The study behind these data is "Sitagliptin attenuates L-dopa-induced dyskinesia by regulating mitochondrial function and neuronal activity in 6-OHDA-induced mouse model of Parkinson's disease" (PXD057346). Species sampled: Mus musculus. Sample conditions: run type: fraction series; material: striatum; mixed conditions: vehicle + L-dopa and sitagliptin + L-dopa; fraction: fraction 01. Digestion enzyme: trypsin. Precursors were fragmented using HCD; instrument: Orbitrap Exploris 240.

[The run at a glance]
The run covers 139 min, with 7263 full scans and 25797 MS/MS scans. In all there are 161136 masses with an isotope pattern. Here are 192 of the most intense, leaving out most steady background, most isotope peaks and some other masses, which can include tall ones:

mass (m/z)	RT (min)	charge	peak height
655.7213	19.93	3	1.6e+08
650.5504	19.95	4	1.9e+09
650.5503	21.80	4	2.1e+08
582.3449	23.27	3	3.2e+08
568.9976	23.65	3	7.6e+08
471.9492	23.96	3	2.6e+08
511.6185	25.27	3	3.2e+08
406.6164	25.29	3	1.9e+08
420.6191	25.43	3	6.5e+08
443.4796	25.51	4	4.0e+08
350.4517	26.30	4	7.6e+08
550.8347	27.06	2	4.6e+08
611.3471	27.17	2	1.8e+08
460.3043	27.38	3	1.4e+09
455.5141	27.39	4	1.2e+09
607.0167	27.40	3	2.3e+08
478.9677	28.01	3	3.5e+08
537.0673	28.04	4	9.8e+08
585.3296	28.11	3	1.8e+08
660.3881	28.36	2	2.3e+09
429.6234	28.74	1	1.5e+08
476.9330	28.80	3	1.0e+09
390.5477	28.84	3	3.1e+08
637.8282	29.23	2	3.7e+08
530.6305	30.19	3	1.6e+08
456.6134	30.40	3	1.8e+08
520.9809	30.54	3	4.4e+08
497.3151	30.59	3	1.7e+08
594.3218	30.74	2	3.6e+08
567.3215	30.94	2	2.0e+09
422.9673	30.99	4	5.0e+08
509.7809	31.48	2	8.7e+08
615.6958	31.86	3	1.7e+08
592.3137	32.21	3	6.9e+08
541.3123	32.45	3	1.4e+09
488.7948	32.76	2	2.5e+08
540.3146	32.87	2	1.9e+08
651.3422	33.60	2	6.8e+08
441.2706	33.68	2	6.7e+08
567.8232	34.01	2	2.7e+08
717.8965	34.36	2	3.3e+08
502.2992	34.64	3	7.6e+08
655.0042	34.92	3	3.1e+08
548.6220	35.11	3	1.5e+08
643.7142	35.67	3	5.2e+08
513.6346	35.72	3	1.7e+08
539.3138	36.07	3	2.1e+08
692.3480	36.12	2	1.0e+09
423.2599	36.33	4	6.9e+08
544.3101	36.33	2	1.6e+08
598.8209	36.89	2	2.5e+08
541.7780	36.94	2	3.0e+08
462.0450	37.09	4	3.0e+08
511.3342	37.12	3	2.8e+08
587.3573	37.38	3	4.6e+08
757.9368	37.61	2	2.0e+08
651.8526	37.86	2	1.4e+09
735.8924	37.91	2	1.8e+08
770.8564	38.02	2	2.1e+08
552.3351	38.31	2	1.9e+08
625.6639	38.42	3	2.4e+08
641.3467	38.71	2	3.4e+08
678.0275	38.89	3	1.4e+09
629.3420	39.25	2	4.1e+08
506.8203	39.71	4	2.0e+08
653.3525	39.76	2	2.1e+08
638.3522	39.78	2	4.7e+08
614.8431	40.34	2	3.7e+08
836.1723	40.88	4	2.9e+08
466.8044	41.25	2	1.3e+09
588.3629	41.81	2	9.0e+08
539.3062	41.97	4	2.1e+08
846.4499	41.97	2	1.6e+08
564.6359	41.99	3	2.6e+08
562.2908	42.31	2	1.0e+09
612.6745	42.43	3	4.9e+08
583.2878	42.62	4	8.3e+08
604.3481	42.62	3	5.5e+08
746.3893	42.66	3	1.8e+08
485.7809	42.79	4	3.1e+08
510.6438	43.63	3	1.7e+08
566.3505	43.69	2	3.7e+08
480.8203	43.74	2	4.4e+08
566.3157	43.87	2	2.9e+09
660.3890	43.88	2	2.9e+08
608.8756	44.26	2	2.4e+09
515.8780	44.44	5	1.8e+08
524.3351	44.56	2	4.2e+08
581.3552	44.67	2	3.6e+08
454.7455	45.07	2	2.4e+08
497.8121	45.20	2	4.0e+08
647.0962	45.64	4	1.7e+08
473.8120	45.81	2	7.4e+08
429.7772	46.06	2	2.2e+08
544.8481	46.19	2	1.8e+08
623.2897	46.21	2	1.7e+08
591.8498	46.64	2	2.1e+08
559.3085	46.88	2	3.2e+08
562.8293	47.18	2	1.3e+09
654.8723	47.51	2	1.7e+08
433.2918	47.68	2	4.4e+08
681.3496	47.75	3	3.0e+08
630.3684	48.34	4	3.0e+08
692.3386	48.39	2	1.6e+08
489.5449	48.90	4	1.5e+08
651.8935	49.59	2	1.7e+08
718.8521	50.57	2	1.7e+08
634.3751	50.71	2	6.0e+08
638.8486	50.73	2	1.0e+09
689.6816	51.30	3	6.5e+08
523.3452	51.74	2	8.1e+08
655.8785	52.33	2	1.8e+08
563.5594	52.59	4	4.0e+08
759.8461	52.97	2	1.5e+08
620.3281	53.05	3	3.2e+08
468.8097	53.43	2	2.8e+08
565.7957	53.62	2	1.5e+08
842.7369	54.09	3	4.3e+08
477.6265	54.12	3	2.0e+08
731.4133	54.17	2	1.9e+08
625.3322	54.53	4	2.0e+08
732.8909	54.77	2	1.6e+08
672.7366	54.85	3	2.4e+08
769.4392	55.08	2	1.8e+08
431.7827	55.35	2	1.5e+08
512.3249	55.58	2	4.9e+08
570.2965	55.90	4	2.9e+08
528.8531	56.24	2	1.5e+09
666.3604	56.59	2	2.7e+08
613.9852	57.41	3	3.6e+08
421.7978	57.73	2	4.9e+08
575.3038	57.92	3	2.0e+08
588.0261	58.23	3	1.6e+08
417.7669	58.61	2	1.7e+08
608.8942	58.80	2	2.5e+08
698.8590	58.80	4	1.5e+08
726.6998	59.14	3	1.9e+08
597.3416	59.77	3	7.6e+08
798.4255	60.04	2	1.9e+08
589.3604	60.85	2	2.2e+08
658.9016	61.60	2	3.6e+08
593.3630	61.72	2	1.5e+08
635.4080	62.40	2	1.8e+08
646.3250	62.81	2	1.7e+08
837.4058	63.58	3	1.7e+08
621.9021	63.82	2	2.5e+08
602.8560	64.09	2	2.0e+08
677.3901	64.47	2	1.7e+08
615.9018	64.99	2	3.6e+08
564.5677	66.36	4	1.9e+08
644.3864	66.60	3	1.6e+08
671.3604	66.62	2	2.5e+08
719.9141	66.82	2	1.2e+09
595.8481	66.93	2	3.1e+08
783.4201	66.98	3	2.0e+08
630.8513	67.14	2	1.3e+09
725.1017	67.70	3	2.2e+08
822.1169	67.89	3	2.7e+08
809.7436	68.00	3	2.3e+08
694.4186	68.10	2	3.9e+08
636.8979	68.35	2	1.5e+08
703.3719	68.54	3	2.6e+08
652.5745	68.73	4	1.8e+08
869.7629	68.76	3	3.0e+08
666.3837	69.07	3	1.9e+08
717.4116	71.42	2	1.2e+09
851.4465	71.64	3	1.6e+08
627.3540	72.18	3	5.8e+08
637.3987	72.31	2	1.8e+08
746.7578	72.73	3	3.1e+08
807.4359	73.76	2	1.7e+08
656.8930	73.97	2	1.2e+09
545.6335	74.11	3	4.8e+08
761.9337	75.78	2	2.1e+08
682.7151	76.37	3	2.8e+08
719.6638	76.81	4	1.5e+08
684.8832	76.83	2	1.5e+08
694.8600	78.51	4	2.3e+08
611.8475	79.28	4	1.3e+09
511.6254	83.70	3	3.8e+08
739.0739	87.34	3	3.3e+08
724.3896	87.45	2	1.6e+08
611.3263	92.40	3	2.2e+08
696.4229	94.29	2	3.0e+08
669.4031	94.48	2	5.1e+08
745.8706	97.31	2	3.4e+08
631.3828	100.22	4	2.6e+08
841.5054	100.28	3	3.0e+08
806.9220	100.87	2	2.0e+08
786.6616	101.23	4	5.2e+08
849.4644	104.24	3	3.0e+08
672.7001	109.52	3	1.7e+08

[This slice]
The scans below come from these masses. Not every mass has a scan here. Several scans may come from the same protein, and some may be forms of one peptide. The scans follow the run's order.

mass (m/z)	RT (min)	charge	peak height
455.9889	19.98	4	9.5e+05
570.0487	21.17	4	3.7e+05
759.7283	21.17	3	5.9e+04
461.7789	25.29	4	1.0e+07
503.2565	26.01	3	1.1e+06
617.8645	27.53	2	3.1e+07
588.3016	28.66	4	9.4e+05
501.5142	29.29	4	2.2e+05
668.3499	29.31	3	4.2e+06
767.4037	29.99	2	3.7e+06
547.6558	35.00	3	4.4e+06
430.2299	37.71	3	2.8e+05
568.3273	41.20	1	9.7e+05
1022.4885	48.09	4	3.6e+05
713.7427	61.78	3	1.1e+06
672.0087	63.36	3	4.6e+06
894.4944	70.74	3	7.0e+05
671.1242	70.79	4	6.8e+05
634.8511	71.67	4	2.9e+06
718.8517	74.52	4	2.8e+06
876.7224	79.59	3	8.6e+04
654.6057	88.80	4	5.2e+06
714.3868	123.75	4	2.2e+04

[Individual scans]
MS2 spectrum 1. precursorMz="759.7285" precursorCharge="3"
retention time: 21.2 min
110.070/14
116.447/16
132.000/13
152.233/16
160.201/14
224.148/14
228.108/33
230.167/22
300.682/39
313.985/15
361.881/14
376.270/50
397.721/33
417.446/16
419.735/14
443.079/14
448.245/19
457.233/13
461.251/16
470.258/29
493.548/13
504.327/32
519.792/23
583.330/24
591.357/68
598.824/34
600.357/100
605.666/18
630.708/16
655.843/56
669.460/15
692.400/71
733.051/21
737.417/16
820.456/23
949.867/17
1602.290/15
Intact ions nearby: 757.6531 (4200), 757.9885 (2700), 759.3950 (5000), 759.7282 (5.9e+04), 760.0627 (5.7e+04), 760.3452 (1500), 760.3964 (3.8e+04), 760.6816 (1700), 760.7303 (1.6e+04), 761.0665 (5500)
Fragment assignments:
600.36  b(3)
692.40  y(4)
591.36  y(3)
655.84  b(10)^2+
376.27  y(1)
300.68  b(3)^2+
598.82  b(9)^2+
504.33  y(2)
470.26  b(6)^2+
583.33  b(3)-NH3
519.79  b(7)^2+
820.46  b(5)-H2O
230.17  intact tag
737.42  b(4)
461.25  b(6)-H2O^2+
419.74  b(5)^2+
110.07  imm(H)
Proposed peptide: (tmt)-RVDHTTVTGNM(ox)QTSQK(tmt)
Confidence: 0.99
Runners-up: none close

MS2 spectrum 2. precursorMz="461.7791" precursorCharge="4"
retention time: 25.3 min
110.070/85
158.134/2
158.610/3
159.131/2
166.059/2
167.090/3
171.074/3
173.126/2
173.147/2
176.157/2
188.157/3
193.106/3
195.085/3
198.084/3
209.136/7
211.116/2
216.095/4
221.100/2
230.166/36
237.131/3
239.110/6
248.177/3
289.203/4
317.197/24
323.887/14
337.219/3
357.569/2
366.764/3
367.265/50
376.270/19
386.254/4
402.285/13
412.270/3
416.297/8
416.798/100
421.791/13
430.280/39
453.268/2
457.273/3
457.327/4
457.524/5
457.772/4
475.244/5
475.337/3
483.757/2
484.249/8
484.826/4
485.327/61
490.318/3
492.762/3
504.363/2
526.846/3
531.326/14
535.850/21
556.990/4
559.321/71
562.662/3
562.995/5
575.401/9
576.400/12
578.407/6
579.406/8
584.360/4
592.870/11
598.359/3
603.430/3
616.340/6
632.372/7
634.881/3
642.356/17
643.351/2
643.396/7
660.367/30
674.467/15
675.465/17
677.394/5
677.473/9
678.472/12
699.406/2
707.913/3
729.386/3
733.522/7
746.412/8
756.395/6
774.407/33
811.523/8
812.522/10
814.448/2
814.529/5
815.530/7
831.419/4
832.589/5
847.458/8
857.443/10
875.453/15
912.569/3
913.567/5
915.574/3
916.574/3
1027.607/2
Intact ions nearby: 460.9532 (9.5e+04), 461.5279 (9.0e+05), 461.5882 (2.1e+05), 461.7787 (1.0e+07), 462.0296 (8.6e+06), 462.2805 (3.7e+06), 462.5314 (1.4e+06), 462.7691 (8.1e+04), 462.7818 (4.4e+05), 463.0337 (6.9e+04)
Fragment assignments:
416.80  y(3)^2+
110.07  imm(H)
559.32  b(3)
485.33  y(4)^2+
367.27  y(2)^2+
430.28  b(2)
230.17  intact tag
774.41  b(5)
660.37  b(4)
317.20  b(1)
535.85  y(5)^2+
376.27  y(1)
642.36  b(4)-H2O
875.45  b(6)
531.33  a(3)
323.89  y(4)^3+
402.29  a(2)
592.87  y(6)^2+
857.44  b(6)-H2O
847.46  a(6)
746.41  a(5)
632.37  a(4)
643.40  y(7)^2+
209.14  HV-CO internal
733.52  y(2)
756.40  b(5)-H2O
239.11  TH internal
457.52  precursor-NH3^4+
832.59  y(3)
584.36  y(6)-NH3^2+
216.10  TN internal
289.20  a(1)
457.77  precursor-NH3^4+ 13C
457.33  VK(tmt) internal
634.88  y(7)-NH3^2+
198.08  TN-H2O internal
457.27  precursor-H2O^4+
412.27  b(2)-H2O
237.13  HV internal
526.85  y(5)-H2O^2+
707.91  y(8)^2+
211.12  TH-CO internal
221.10  TH-H2O internal
357.57  y(5)^3+
699.41  y(8)-NH3^2+
Proposed peptide: (tmt)-SLETNTHVK(tmt)K(tmt)
Confidence: 0.99
Runners-up: none close

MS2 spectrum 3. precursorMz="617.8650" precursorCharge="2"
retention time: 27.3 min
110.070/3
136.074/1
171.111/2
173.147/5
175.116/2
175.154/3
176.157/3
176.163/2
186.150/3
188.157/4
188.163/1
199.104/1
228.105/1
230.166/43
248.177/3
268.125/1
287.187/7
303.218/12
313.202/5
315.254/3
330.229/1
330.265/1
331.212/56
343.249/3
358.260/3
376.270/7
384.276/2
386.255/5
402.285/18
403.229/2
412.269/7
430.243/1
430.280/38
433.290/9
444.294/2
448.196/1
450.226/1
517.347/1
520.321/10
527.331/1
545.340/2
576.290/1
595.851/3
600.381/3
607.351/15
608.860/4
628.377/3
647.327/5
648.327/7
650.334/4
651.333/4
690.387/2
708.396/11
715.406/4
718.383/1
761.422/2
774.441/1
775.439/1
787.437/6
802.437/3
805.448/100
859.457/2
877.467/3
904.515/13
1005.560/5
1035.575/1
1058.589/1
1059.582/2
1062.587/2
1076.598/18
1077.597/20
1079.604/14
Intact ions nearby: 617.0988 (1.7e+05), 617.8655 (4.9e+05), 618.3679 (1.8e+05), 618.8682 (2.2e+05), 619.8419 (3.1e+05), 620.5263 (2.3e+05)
Fragment assignments:
805.45  y(6)
331.21  b(1)
230.17  intact tag
430.28  b(2)
402.29  a(2)
607.35  y(4)
904.52  y(7)
303.22  a(1)
708.40  y(5)
520.32  y(3)
433.29  y(2)
412.27  b(2)-H2O
376.27  y(1)
787.44  y(6)-H2O
608.86  precursor-H2O^2+
715.41  b(5)
628.38  b(4)
600.38  a(4)
358.26  y(1)-H2O
802.44  b(6)
403.23  y(6)^2+
690.39  y(5)-H2O
859.46  b(7)
171.11  PT-CO internal
199.10  PT internal
527.33  b(3)
774.44  a(6)
Proposed peptide: (tmt)-TVPTSSGK(tmt)
Confidence: 0.99
Runners-up: none close

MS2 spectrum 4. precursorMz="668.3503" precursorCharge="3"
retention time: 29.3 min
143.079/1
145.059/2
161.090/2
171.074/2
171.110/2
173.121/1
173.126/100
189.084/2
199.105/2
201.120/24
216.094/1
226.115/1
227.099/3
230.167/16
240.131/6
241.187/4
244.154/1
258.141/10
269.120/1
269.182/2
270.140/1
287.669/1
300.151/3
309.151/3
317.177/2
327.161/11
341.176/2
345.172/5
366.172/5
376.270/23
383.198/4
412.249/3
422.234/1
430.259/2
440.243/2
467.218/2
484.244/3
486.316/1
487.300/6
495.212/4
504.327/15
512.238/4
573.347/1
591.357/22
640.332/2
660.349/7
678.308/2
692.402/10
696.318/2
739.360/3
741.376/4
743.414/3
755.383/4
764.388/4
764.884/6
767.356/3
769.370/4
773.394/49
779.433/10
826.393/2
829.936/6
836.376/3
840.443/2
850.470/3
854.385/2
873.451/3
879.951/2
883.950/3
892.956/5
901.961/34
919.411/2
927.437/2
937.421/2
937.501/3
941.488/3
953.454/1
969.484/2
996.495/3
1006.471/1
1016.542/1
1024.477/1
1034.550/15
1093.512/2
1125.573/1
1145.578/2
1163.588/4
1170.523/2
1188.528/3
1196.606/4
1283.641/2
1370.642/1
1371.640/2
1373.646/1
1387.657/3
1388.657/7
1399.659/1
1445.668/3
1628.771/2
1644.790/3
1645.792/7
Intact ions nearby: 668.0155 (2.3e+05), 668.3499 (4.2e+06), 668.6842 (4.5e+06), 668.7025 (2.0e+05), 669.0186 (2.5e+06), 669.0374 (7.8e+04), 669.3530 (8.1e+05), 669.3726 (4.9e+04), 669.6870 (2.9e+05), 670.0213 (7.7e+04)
Fragment assignments:
173.13  a(2)
773.39  y(12)^2+
901.96  y(15)^2+
201.12  b(2)
376.27  y(1)
591.36  y(3)
230.17  intact tag
504.33  y(2)
1034.55  y(8)
327.16  b(4)-H2O
258.14  b(3)
692.40  y(4)
779.43  y(5)
660.35  y(10)^2+
829.94  y(13)^2+
764.88  y(12)-NH3^2+
240.13  b(3)-H2O
487.30  y(2)-NH3
892.96  y(15)-H2O^2+
345.17  b(4)
1163.59  y(9)
764.39  y(12)-H2O^2+
512.24  PERE internal
383.20  PER internal
850.47  y(6)
873.45  y(14)^2+
941.49  a(9)
937.50  y(7)
227.10  PE internal
145.06  GS internal
171.07  ST-H2O internal
969.48  b(9)
161.09  ST-CO internal
199.11  PE-CO internal
440.24  b(5)-H2O
696.32  PEREPS internal
1145.58  y(9)-H2O
317.18  a(4)
189.08  ST internal
840.44  b(8)
171.11  IG internal
1016.54  y(8)-H2O
486.32  y(2)-H2O
244.15  y(2)-NH3^2+
287.67  y(3)-NH3^2+
216.09  SQ internal
573.35  y(3)-H2O
Proposed peptide: SIGSLPEREPSASTSQK(tmt)
Confidence: 0.99
Runners-up: none close

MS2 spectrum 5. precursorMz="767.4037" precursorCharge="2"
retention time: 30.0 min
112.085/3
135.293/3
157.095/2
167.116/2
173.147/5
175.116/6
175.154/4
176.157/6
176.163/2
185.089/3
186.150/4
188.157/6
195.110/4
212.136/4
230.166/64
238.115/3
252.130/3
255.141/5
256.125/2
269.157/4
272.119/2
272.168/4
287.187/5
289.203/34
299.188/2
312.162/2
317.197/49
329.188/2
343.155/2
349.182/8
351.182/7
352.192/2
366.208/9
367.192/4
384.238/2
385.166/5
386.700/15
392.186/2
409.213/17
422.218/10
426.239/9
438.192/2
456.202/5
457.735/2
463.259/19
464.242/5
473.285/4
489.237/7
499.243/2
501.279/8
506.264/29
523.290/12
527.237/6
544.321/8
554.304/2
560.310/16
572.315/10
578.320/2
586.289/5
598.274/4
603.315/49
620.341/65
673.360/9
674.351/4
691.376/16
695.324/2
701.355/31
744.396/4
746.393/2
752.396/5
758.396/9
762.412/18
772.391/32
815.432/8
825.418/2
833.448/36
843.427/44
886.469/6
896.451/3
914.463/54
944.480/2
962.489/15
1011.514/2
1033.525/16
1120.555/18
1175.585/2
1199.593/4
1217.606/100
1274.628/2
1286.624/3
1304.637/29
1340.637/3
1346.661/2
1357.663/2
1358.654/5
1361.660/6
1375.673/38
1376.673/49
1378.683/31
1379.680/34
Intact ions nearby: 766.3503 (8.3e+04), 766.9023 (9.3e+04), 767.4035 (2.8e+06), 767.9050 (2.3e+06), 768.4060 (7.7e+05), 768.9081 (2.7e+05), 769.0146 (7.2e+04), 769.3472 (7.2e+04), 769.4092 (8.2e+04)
Fragment assignments:
1217.61  y(13)
620.34  y(6)
230.17  intact tag
914.46  b(8)
603.32  y(6)-NH3
317.20  b(1)
843.43  b(7)
833.45  y(9)
289.20  a(1)
772.39  b(6)
701.36  b(5)
506.26  y(5)-NH3
762.41  y(8)
1120.56  y(12)
409.21  y(4)-NH3
691.38  y(7)
1033.53  y(11)
962.49  y(10)
523.29  y(5)
572.32  b(4)
426.24  y(4)
758.40  precursor-H2O^2+
673.36  a(5)
815.43  a(7)
349.18  PPPG internal
544.32  a(4)
501.28  b(3)
886.47  a(8)
527.24  PSAEAA internal
175.12  y(1)
255.14  y(2)-NH3
385.17  PSAE internal
456.20  PSAEA internal
272.17  y(2)
744.40  a(6)
1199.59  y(13)-H2O
473.29  a(3)
674.35  y(7)-NH3
195.11  PP internal
238.12  PSA-H2O internal
112.09  imm(R-NH3)
252.13  PPG internal
185.09  PS internal
896.45  b(8)-H2O
256.13  PSA internal
312.16  y(3)-NH3
944.48  y(10)-H2O
825.42  b(7)-H2O
167.12  PP-CO internal
157.10  PS-CO internal
1011.51  b(9)
329.19  y(3)
343.16  AEAA internal
554.30  b(4)-H2O
272.12  AEA internal
Proposed peptide: (tmt)-SPSAEAAAPPPGPR
Confidence: 0.99
Runners-up: none close

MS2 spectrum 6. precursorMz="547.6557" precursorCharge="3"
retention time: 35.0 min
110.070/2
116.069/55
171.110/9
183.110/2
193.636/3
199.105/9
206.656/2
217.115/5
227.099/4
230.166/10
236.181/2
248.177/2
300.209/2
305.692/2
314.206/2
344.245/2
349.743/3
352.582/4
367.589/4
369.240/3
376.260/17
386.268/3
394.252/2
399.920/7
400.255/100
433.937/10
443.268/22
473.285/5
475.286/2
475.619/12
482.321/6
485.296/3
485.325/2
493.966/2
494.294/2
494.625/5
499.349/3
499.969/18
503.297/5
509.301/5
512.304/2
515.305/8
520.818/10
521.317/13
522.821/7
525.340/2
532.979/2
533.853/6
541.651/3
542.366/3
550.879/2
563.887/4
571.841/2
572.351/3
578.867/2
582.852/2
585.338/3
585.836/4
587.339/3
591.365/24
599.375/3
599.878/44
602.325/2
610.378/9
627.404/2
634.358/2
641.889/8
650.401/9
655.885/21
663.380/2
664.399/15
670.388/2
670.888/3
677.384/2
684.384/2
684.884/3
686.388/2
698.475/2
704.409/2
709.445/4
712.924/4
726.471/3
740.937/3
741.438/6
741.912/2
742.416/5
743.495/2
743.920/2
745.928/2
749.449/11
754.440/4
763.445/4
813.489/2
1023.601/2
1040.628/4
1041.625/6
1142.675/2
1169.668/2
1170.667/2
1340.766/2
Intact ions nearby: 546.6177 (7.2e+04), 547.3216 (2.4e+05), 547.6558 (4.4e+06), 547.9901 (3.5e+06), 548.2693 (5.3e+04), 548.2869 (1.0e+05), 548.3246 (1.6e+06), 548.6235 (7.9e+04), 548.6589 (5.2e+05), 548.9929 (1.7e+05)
Fragment assignments:
116.07  y(1)
599.88  b(6)^2+
591.37  b(6)-NH3^2+
655.89  b(7)-NH3^2+
664.40  b(7)^2+
230.17  intact tag
199.11  y(2)-H2O
610.38  b(3)-NH3
533.85  b(5)-NH3^2+
482.32  b(2)-NH3
217.12  y(2)
754.44  b(9)-H2O^2+
712.92  b(8)^2+
709.45  b(4)-NH3
763.45  b(9)^2+
386.27  b(1)
572.35  VK(tmt)D internal
542.37  b(5)^2+
193.64  b(1)^2+
726.47  b(4)
499.35  b(2)
541.65  precursor-H2O^3+
305.69  b(3)-NH3^2+
698.48  a(4)
704.41  b(8)-NH3^2+
602.33  K(tmt)DE internal
314.21  b(3)^2+
627.40  b(3)
Proposed peptide: (tmt)-RIQVK(tmt)DEPTP
Confidence: 0.99
Runners-up: none close

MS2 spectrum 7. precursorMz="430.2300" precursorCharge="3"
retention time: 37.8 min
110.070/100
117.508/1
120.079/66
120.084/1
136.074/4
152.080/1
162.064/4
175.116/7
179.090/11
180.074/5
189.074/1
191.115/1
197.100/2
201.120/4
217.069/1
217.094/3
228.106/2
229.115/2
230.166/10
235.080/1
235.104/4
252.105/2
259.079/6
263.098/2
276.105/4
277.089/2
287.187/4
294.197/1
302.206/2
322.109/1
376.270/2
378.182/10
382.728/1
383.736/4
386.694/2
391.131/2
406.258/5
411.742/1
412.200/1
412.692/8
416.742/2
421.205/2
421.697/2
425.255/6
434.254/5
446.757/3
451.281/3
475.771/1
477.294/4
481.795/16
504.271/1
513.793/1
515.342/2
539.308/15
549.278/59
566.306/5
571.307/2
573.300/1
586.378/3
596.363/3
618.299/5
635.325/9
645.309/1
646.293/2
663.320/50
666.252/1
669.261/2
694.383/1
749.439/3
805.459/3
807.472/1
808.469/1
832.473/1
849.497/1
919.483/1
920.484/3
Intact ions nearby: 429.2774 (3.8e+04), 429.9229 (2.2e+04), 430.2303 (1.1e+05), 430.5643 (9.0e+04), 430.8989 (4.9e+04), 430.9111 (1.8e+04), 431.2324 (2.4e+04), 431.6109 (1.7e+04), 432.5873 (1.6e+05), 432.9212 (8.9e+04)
Fragment assignments: none
Proposed peptide: not identified

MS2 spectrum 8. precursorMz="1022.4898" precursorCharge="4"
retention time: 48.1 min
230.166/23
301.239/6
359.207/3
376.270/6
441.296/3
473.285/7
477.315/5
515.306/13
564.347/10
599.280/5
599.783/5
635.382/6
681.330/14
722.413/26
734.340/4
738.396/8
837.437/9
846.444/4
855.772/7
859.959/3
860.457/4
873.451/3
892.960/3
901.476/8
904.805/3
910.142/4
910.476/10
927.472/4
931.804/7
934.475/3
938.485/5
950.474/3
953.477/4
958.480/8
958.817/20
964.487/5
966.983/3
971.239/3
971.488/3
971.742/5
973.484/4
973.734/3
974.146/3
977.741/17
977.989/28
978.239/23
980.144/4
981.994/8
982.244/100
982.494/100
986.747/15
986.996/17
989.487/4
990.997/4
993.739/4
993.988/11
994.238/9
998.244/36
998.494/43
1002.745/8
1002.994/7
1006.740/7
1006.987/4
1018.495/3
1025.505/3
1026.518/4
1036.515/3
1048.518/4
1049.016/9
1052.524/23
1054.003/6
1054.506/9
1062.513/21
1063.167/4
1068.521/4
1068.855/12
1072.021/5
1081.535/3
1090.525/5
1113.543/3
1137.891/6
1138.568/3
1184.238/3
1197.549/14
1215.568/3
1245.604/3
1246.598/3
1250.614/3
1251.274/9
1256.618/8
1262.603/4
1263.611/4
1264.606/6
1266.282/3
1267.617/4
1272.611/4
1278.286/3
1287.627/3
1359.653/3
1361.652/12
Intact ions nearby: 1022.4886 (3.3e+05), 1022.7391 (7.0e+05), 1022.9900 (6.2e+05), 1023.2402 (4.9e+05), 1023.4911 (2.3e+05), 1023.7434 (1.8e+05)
Fragment assignments:
722.41  y(5)
1052.52  y(8)
230.17  intact tag
1062.51  b(18)-H3PO4^2+
1197.55  b(10)-H3PO4
681.33  y(11)^2+
515.31  b(2)
1361.65  y(11)
564.35  y(3)
837.44  y(6)
738.40  b(5)-H3PO4
376.27  y(1)
635.38  y(4)
1264.61  y(10)
599.78  b(10)-H3PO4^2+ 13C
599.28  b(10)-H3PO4^2+
477.32  y(2)
938.49  y(7)
860.46  y(12)^2+ 13C
1246.60  y(10)-H2O
1025.51  b(8)-H3PO4
859.96  y(12)^2+
359.21  b(1)
Proposed peptide: (tmt)-ERPGS(ph)TGEGDLVSLRENDM(ox)K(tmt)PPDNTDSASTK(tmt)
Confidence: 0.75
Runners-up: (tmt)-ERPGST(ph)GEGDLVSLRENDM(ox)K(tmt)PPDNTDSASTK(tmt), 0.10; (tmt)-ERPGSTGEGDLVS(ph)LRENDM(ox)K(tmt)PPDNTDSASTK(tmt), 0.05
Localization is not certain.

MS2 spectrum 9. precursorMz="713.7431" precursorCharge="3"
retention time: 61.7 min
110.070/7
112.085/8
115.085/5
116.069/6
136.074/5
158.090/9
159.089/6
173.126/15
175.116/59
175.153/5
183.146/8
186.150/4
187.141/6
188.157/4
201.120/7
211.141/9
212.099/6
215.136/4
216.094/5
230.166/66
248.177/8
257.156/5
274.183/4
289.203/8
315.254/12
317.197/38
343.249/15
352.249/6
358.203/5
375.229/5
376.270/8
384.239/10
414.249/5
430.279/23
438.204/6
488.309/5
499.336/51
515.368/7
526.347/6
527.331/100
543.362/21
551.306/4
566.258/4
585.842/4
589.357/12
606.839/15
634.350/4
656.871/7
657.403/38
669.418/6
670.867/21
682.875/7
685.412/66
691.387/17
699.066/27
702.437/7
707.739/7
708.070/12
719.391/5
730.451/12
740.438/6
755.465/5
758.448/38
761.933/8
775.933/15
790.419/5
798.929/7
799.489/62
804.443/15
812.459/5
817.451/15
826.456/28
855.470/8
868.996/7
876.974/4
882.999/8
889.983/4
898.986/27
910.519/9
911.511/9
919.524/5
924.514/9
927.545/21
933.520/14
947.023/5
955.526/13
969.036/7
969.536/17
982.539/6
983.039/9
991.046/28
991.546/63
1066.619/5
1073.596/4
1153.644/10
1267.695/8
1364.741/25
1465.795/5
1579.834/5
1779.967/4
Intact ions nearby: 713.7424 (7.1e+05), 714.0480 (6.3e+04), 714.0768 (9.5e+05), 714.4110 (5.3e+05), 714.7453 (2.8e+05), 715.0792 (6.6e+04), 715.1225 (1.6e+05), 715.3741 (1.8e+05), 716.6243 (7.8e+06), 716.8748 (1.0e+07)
Fragment assignments:
685.41  y(6)-NH3
230.17  intact tag
799.49  y(7)
175.12  y(1)
758.45  b(5)
657.40  b(4)
826.46  b(13)^2+
898.99  y(16)^2+
1364.74  y(12)-NH3
430.28  b(2)
927.55  y(8)
670.87  b(10)^2+
543.36  b(3)
969.54  b(7)
691.39  y(12)^2+
343.25  b(1)
173.13  SI-CO internal
817.45  b(13)-H2O^2+
775.93  b(12)^2+
606.84  b(9)^2+
933.52  b(15)^2+
315.25  a(1)
708.07  precursor-NH3^3+
730.45  a(5)
589.36  y(5)
1153.64  y(10)-NH3
211.14  PL internal
910.52  y(8)-NH3
924.51  b(15)-H2O^2+
158.09  y(1)-NH3
183.15  PL-CO internal
855.47  y(15)^2+
112.09  imm(R-NH3)
883.00  b(14)^2+
1267.70  y(11)-NH3
201.12  SI internal
798.93  y(14)^2+
707.74  precursor-H2O^3+
515.37  a(3)
702.44  y(6)
682.88  y(12)-NH3^2+
187.14  LT-CO internal
740.44  b(5)-H2O
212.10  PN internal
1066.62  y(9)-NH3
488.31  y(4)
375.23  y(3)
358.20  y(3)-NH3
216.09  NT internal
1465.80  y(13)-NH3
1579.83  y(14)-NH3
257.16  y(2)-NH3
790.42  y(14)-NH3^2+
719.39  b(11)^2+
215.14  LT internal
274.18  y(2)
634.35  y(11)-NH3^2+
585.84  y(10)^2+
889.98  y(16)-H2O^2+
Proposed peptide: (tmt)-LSINTPNSRQPLTITVR
Confidence: 0.99
Runners-up: none close

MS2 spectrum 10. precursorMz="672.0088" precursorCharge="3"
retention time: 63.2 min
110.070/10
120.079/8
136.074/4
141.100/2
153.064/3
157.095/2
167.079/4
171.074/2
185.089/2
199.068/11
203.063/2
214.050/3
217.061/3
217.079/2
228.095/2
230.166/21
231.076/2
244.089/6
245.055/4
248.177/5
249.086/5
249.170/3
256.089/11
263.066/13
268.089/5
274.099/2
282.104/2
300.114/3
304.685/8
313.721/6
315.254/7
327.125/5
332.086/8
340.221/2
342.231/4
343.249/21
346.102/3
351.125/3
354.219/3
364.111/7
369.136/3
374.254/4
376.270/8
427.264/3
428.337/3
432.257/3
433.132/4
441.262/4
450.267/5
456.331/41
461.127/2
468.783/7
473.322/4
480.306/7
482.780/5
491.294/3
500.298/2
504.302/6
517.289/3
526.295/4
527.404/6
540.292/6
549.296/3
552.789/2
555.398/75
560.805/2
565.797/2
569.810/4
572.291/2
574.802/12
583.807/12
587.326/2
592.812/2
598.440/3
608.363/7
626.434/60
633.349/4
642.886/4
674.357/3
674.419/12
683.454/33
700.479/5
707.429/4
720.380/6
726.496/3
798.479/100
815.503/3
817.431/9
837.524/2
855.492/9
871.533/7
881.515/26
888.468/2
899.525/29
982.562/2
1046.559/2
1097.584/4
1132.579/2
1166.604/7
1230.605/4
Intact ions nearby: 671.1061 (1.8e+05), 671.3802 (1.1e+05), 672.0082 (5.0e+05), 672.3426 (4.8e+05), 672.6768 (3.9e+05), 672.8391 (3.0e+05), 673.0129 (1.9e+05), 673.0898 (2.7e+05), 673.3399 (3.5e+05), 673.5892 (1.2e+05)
Fragment assignments: none
Proposed peptide: unassigned

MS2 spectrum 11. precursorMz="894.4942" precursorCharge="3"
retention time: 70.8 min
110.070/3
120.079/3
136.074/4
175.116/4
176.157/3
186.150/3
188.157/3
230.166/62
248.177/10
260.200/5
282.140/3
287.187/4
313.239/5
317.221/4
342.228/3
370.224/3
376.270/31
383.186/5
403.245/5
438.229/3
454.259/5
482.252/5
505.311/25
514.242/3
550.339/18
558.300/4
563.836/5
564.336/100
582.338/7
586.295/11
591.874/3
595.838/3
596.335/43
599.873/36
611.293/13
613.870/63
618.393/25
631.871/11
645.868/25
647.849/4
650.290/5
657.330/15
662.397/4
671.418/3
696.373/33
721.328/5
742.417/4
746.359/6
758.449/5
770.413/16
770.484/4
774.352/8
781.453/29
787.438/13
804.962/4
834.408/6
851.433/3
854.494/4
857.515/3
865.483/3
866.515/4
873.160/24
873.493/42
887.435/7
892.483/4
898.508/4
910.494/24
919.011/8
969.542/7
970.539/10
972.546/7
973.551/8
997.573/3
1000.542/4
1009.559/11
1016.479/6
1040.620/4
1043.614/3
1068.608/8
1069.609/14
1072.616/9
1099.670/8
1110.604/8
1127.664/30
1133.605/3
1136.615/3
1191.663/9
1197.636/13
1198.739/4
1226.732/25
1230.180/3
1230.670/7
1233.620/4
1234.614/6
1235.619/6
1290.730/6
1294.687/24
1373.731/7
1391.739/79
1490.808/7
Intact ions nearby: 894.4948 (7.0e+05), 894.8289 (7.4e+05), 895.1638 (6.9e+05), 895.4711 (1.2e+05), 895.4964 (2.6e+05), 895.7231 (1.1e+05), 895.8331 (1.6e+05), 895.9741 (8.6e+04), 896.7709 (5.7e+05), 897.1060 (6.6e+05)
Fragment assignments:
1391.74  y(10)
230.17  intact tag
596.34  b(7)^2+
873.49  precursor-CH4SO^3+ 13C
696.37  y(10)^2+
376.27  y(1)
1127.66  b(7)-CH4SO
781.45  y(4)
645.87  b(8)^2+
505.31  y(2)
618.39  y(3)
1226.73  b(8)-CH4SO
910.49  y(5)
873.16  precursor-CH4SO^3+
1294.69  y(9)
770.41  b(6)-CH4SO
657.33  b(5)-CH4SO
1197.64  y(8)
611.29  PPSTVE internal
1009.56  y(6)
586.30  b(4)-CH4SO
1191.66  b(7)
1110.60  y(7)
1373.73  y(10)-H2O
1490.81  y(11)
1290.73  b(8)
834.41  b(6)
383.19  PPST internal
482.25  PPSTV internal
721.33  b(5)
650.29  b(4)
647.85  y(9)^2+
287.19  b(1)
136.07  imm(Y)
892.48  y(5)-H2O
370.22  b(2)-CH4SO
514.24  PSTVE internal
671.42  EALK(tmt) internal
282.14  PPS internal
Proposed peptide: (tmt)-GM(ox)SEALK(tmt)VPPSTVEYLEK(tmt)
Confidence: 0.99
Runners-up: none close

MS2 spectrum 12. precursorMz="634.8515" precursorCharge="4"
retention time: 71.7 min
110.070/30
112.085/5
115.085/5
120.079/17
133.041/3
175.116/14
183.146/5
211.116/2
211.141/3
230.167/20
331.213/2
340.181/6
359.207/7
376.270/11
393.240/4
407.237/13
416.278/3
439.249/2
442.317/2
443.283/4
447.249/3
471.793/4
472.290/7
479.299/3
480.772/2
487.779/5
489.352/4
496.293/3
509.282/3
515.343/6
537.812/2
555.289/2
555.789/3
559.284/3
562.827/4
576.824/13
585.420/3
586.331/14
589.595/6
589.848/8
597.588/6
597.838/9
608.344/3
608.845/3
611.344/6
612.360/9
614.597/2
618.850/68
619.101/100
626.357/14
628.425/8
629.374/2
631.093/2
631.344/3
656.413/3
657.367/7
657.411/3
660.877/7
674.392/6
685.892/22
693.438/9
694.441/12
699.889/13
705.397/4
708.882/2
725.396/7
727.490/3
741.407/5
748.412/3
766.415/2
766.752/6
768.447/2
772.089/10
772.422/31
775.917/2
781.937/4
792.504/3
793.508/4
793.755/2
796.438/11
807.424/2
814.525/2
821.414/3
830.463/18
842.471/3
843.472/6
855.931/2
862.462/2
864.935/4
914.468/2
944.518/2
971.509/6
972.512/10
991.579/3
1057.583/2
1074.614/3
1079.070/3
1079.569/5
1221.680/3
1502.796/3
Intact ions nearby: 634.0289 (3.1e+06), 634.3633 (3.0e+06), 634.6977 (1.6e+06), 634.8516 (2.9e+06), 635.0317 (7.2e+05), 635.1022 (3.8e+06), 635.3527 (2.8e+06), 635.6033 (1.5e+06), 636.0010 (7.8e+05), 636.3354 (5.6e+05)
Fragment assignments:
619.10  precursor-CH4SO^4+ 13C
618.85  precursor-CH4SO^4+
230.17  intact tag
830.46  y(12)-CH4SO^2+
120.08  imm(F)
586.33  b(3)
626.36  b(9)^2+
175.12  y(1)
576.82  b(8)^2+
699.89  b(10)^2+
407.24  b(5)^2+
796.44  b(5)-NH3
628.43  y(3)-NH3
657.37  b(4)
472.29  b(2)
359.21  b(1)
340.18  PLE internal
515.34  y(2)-NH3
487.78  y(6)-NH3^2+
112.09  imm(R-NH3)
416.28  y(5)^2+
133.04  imm(C(cam))
496.29  y(6)^2+
1074.61  y(7)-CH4SO
447.25  b(6)-NH3^2+
727.49  y(4)-NH3
1221.68  y(8)-CH4SO
991.58  y(6)
629.37  a(4)
814.53  y(5)-NH3
439.25  PLEV internal
862.46  y(12)^2+
331.21  a(1)
Proposed peptide: (tmt)-ELNARPLEVFM(ox)C(cam)SVLK(tmt)R
Confidence: 0.99
Runners-up: none close
Probable second peptide in the scan: (tmt)-VLVDGEEHVGFLK(tmt), 3+, precursor 634.03. Ions: y(1) 376.27, b(2) 442.32, y(2) 489.35, b(4) 656.41, y(4) 693.44, y(5) 792.50, b(6) 842.47, b(7) 971.51

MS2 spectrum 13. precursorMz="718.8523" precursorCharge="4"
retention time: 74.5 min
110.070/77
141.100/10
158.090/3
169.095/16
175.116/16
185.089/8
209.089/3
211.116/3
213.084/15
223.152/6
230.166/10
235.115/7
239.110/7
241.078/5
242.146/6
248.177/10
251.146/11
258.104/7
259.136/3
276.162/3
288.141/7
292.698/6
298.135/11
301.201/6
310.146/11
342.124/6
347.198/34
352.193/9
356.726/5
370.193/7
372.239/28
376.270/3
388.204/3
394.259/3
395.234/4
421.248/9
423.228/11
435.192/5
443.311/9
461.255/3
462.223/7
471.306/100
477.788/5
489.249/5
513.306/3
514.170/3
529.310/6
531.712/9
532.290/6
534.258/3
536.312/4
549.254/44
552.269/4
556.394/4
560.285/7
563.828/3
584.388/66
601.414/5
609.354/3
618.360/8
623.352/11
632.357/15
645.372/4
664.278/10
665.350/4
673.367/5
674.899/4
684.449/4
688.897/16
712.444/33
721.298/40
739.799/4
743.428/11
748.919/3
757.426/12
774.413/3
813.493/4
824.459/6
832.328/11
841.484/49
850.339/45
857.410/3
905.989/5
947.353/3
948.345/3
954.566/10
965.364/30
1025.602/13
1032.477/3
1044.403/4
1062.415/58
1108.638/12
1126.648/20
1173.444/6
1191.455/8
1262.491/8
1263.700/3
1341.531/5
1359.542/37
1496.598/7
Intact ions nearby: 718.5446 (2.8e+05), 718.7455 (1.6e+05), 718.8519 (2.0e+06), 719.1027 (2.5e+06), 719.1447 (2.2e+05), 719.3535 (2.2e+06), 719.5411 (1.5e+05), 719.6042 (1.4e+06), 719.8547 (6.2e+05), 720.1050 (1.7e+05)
Fragment assignments:
471.31  b(3)
110.07  imm(H)
584.39  b(4)
1062.42  y(10)
841.48  b(6)
850.34  y(8)
549.25  y(5)
721.30  y(7)
1359.54  y(13)
347.20  y(3)
712.44  b(5)
965.36  y(9)
372.24  b(2)
1126.65  b(9)
175.12  y(1)
688.90  b(11)^2+
169.10  PA internal
632.36  b(10)^2+
213.08  PD internal
1025.60  b(8)
757.43  b(12)^2+
1108.64  b(9)-H2O
623.35  b(10)-H2O^2+
298.14  PAE internal
310.15  ATH internal
832.33  y(8)-H2O
251.15  HL internal
423.23  LATH internal
954.57  b(7)
664.28  y(6)
141.10  PA-CO internal
230.17  intact tag
443.31  a(3)
531.71  y(10)^2+
352.19  THL internal
1262.49  y(12)
1191.46  y(11)
185.09  PD-CO internal
239.11  TH internal
462.22  y(4)
235.12  HP internal
1496.60  y(14)
258.10  QE internal
1173.44  y(11)-H2O
301.20  b(1)
242.15  LQ internal
824.46  b(6)-NH3
342.12  EPD internal
223.15  HL-CO internal
435.19  HPAE internal
905.99  b(15)^2+
489.25  THLH internal
1341.53  y(13)-H2O
813.49  a(6)
684.45  a(5)
556.39  a(4)
1044.40  y(10)-H2O
739.80  y(14)-H2O^2+
388.20  HLH internal
514.17  PDEGD internal
748.92  b(12)-NH3^2+
1263.70  b(10)
158.09  y(1)-NH3
948.35  y(9)-NH3
259.14  y(2)-NH3
947.35  y(9)-H2O
276.16  y(2)
211.12  TH-CO internal
Proposed peptide: (tmt)-AAVLQELATHLHPAEPDEGDSDATR
Confidence: 0.99
Runners-up: none close

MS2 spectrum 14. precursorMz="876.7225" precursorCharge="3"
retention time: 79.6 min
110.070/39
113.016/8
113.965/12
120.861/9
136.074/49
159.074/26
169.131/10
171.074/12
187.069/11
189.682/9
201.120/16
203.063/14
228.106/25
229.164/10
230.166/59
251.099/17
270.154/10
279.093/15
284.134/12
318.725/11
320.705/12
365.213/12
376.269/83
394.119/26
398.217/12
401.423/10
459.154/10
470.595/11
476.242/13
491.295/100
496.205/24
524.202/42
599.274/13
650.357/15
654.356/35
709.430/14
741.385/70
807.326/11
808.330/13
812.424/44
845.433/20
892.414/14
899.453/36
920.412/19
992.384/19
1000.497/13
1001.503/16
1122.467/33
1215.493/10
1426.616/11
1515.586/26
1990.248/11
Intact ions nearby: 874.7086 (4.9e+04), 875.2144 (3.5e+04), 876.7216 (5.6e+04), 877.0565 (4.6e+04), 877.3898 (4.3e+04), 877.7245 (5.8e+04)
Fragment assignments:
491.30  y(2)
376.27  y(1)
741.39  y(4)
230.17  intact tag
136.07  imm(Y)
812.42  y(5)
524.20  b(5)
110.07  imm(H)
899.45  y(6)
654.36  y(3)
1122.47  b(10)
394.12  DYD internal
159.07  a(2)
1515.59  b(13)
496.21  a(5)
920.41  b(8)
251.10  SY internal
1001.50  y(7) 13C
201.12  LS internal
279.09  DY internal
203.06  SD internal
892.41  a(8)
599.27  PWLSD internal
1000.50  y(7)
284.13  PW internal
807.33  b(7)
187.07  b(2)
Proposed peptide: DAEAHPWLSDYDDLTSASYDK(tmt)
Confidence: 0.99
Runners-up: none close

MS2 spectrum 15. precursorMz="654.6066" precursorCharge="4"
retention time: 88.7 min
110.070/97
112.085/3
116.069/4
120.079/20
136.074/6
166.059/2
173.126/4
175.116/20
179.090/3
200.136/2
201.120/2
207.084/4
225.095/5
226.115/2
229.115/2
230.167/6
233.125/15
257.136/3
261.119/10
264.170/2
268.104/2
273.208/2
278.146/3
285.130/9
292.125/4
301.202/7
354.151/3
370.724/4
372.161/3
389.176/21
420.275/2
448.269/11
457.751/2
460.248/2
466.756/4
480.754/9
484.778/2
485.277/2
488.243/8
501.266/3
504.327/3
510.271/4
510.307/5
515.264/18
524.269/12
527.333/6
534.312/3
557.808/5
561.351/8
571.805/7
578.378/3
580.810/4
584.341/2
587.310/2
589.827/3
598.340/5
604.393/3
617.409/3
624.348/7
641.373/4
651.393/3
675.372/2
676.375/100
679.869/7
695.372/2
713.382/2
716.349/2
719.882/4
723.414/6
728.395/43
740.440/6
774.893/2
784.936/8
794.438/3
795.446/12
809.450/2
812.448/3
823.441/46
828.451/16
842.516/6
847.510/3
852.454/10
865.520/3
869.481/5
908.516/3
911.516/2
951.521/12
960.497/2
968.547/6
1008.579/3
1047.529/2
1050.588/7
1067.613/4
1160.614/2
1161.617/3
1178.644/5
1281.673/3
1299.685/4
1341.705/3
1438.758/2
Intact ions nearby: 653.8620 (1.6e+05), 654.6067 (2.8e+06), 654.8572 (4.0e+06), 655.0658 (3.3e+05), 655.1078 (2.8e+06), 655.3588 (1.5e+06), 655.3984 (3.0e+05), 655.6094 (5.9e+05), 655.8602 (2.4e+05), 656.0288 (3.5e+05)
Fragment assignments:
676.38  b(4)
110.07  imm(H)
823.44  b(5)
728.40  y(12)^2+
389.18  PYQ internal
120.08  imm(F)
175.12  y(1)
515.26  b(7)-H2O^2+
828.45  y(14)^2+
233.13  PY-CO internal
524.27  b(7)^2+
795.45  a(5)
951.52  y(8)-NH3
448.27  b(2)
852.45  y(7)-NH3
261.12  PY internal
480.75  b(6)^2+
285.13  FH internal
488.24  PYQV internal
561.35  b(3)
784.94  y(13)^2+
679.87  y(11)^2+
624.35  y(5)-NH3
1050.59  y(9)-NH3
301.20  b(1)
571.81  b(8)-H2O^2+
968.55  y(8)
740.44  y(6)
230.17  intact tag
136.07  imm(Y)
527.33  y(4)
723.41  y(6)-NH3
510.31  y(4)-NH3
225.10  HS internal
869.48  y(7)
1178.64  y(10)-NH3
598.34  y(10)^2+
292.13  YQ internal
580.81  b(8)^2+
173.13  SL-CO internal
719.88  y(12)-NH3^2+
207.08  HS-H2O internal
1067.61  y(9)
641.37  y(5)
370.72  y(6)^2+
257.14  FH-CO internal
372.16  FHS internal
354.15  FHS-H2O internal
534.31  y(9)^2+
589.83  y(10)-NH3^2+
1341.71  y(11)-NH3
112.09  imm(R-NH3)
587.31  PYQVV internal
420.28  a(2)
716.35  PYQVVE internal
960.50  b(6)
485.28  y(8)^2+ 13C
1047.53  b(7)
774.89  b(11)^2+
484.78  y(8)^2+
229.12  LD internal
273.21  a(1)
1160.61  b(8)
201.12  SL internal
1438.76  y(12)-NH3
264.17  y(4)^2+
Proposed peptide: (tmt)-AFLDFHSLPYQVVEVNPVRR
Confidence: 0.99
Runners-up: none close

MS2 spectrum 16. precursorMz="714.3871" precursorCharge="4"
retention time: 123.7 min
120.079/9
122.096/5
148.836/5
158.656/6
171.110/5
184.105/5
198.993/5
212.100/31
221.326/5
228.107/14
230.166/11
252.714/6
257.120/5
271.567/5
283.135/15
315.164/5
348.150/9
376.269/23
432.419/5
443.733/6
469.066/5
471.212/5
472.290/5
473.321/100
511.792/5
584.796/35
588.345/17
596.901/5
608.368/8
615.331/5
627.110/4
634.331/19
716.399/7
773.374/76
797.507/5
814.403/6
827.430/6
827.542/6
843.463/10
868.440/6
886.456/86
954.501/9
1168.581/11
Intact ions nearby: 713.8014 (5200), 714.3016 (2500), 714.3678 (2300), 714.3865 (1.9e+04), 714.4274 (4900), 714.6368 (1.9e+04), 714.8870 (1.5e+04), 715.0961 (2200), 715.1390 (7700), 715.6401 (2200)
Fragment assignments:
473.32  y(2)
886.46  b(6)
773.37  b(5)
212.10  PN internal
376.27  y(1)
588.35  y(3)
283.14  PNA internal
230.17  intact tag
1168.58  b(9)
120.08  imm(F)
348.15  FEA internal
608.37  PNAVLL internal
716.40  y(4)
868.44  b(6)-H2O
827.43  y(5)-NH3
471.21  VQQD internal
472.29  b(2)
184.11  PN-CO internal
171.11  AV internal
257.12  QQ internal
Proposed peptide: (tmt)-LEEGDLPNAVLLFEAAVQQDPK(tmt)
Confidence: 0.90
Runners-up: none close

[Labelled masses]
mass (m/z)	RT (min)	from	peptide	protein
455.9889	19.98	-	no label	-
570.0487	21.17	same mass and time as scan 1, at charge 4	(tmt)-RVDHTTVTGNM(ox)QTSQK(tmt)	Gprin1
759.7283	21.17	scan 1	(tmt)-RVDHTTVTGNM(ox)QTSQK(tmt)	Gprin1
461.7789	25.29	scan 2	(tmt)-SLETNTHVK(tmt)K(tmt)	Tmod2
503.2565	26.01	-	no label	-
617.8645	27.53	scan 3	(tmt)-TVPTSSGK(tmt)	Gprin1
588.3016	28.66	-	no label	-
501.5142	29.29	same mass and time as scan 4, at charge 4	SIGSLPEREPSASTSQK(tmt)	Gprin1
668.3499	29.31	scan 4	SIGSLPEREPSASTSQK(tmt)	Gprin1
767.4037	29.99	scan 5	(tmt)-SPSAEAAAPPPGPR	Gprin1
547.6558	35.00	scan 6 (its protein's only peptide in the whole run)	(tmt)-RIQVK(tmt)DEPTP	Dhrs13 (rests on one peptide)
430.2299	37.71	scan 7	no label	-
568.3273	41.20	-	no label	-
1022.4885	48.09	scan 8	(tmt)-ERPGS(ph)TGEGDLVSLRENDM(ox)K(tmt)PPDNTDSASTK(tmt) (site uncertain)	Gprin1
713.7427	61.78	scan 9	(tmt)-LSINTPNSRQPLTITVR	C3
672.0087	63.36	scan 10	no label	-
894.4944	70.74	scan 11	(tmt)-GM(ox)SEALK(tmt)VPPSTVEYLEK(tmt)	Aamdc
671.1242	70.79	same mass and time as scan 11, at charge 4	(tmt)-GM(ox)SEALK(tmt)VPPSTVEYLEK(tmt)	Aamdc
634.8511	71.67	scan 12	(tmt)-ELNARPLEVFM(ox)C(cam)SVLK(tmt)R	Sar1b
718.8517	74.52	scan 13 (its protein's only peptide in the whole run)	(tmt)-AAVLQELATHLHPAEPDEGDSDATR	Lratd2 (rests on one peptide)
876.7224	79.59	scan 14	DAEAHPWLSDYDDLTSASYDK(tmt)	Pex5
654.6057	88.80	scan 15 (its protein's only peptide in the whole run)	(tmt)-AFLDFHSLPYQVVEVNPVRR	Ptges2 (rests on one peptide)
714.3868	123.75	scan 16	(tmt)-LEEGDLPNAVLLFEAAVQQDPK(tmt)	Pex5

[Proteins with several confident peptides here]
- Scans 1, 3, 4, 5 and 8: 5 peptides of G protein-regulated inducer of neurite outgrowth 1 (Gprin1, Q3UNH4). These scans cover residues 215-245, 404-419, 507-514, 665-681 and 691-704 of its 932 residues.
- Scans 14 and 16: 2 peptides of Peroxisomal targeting signal 1 receptor (Pex5, O09012). These scans cover residues 304-324 and 348-369 of its 639 residues.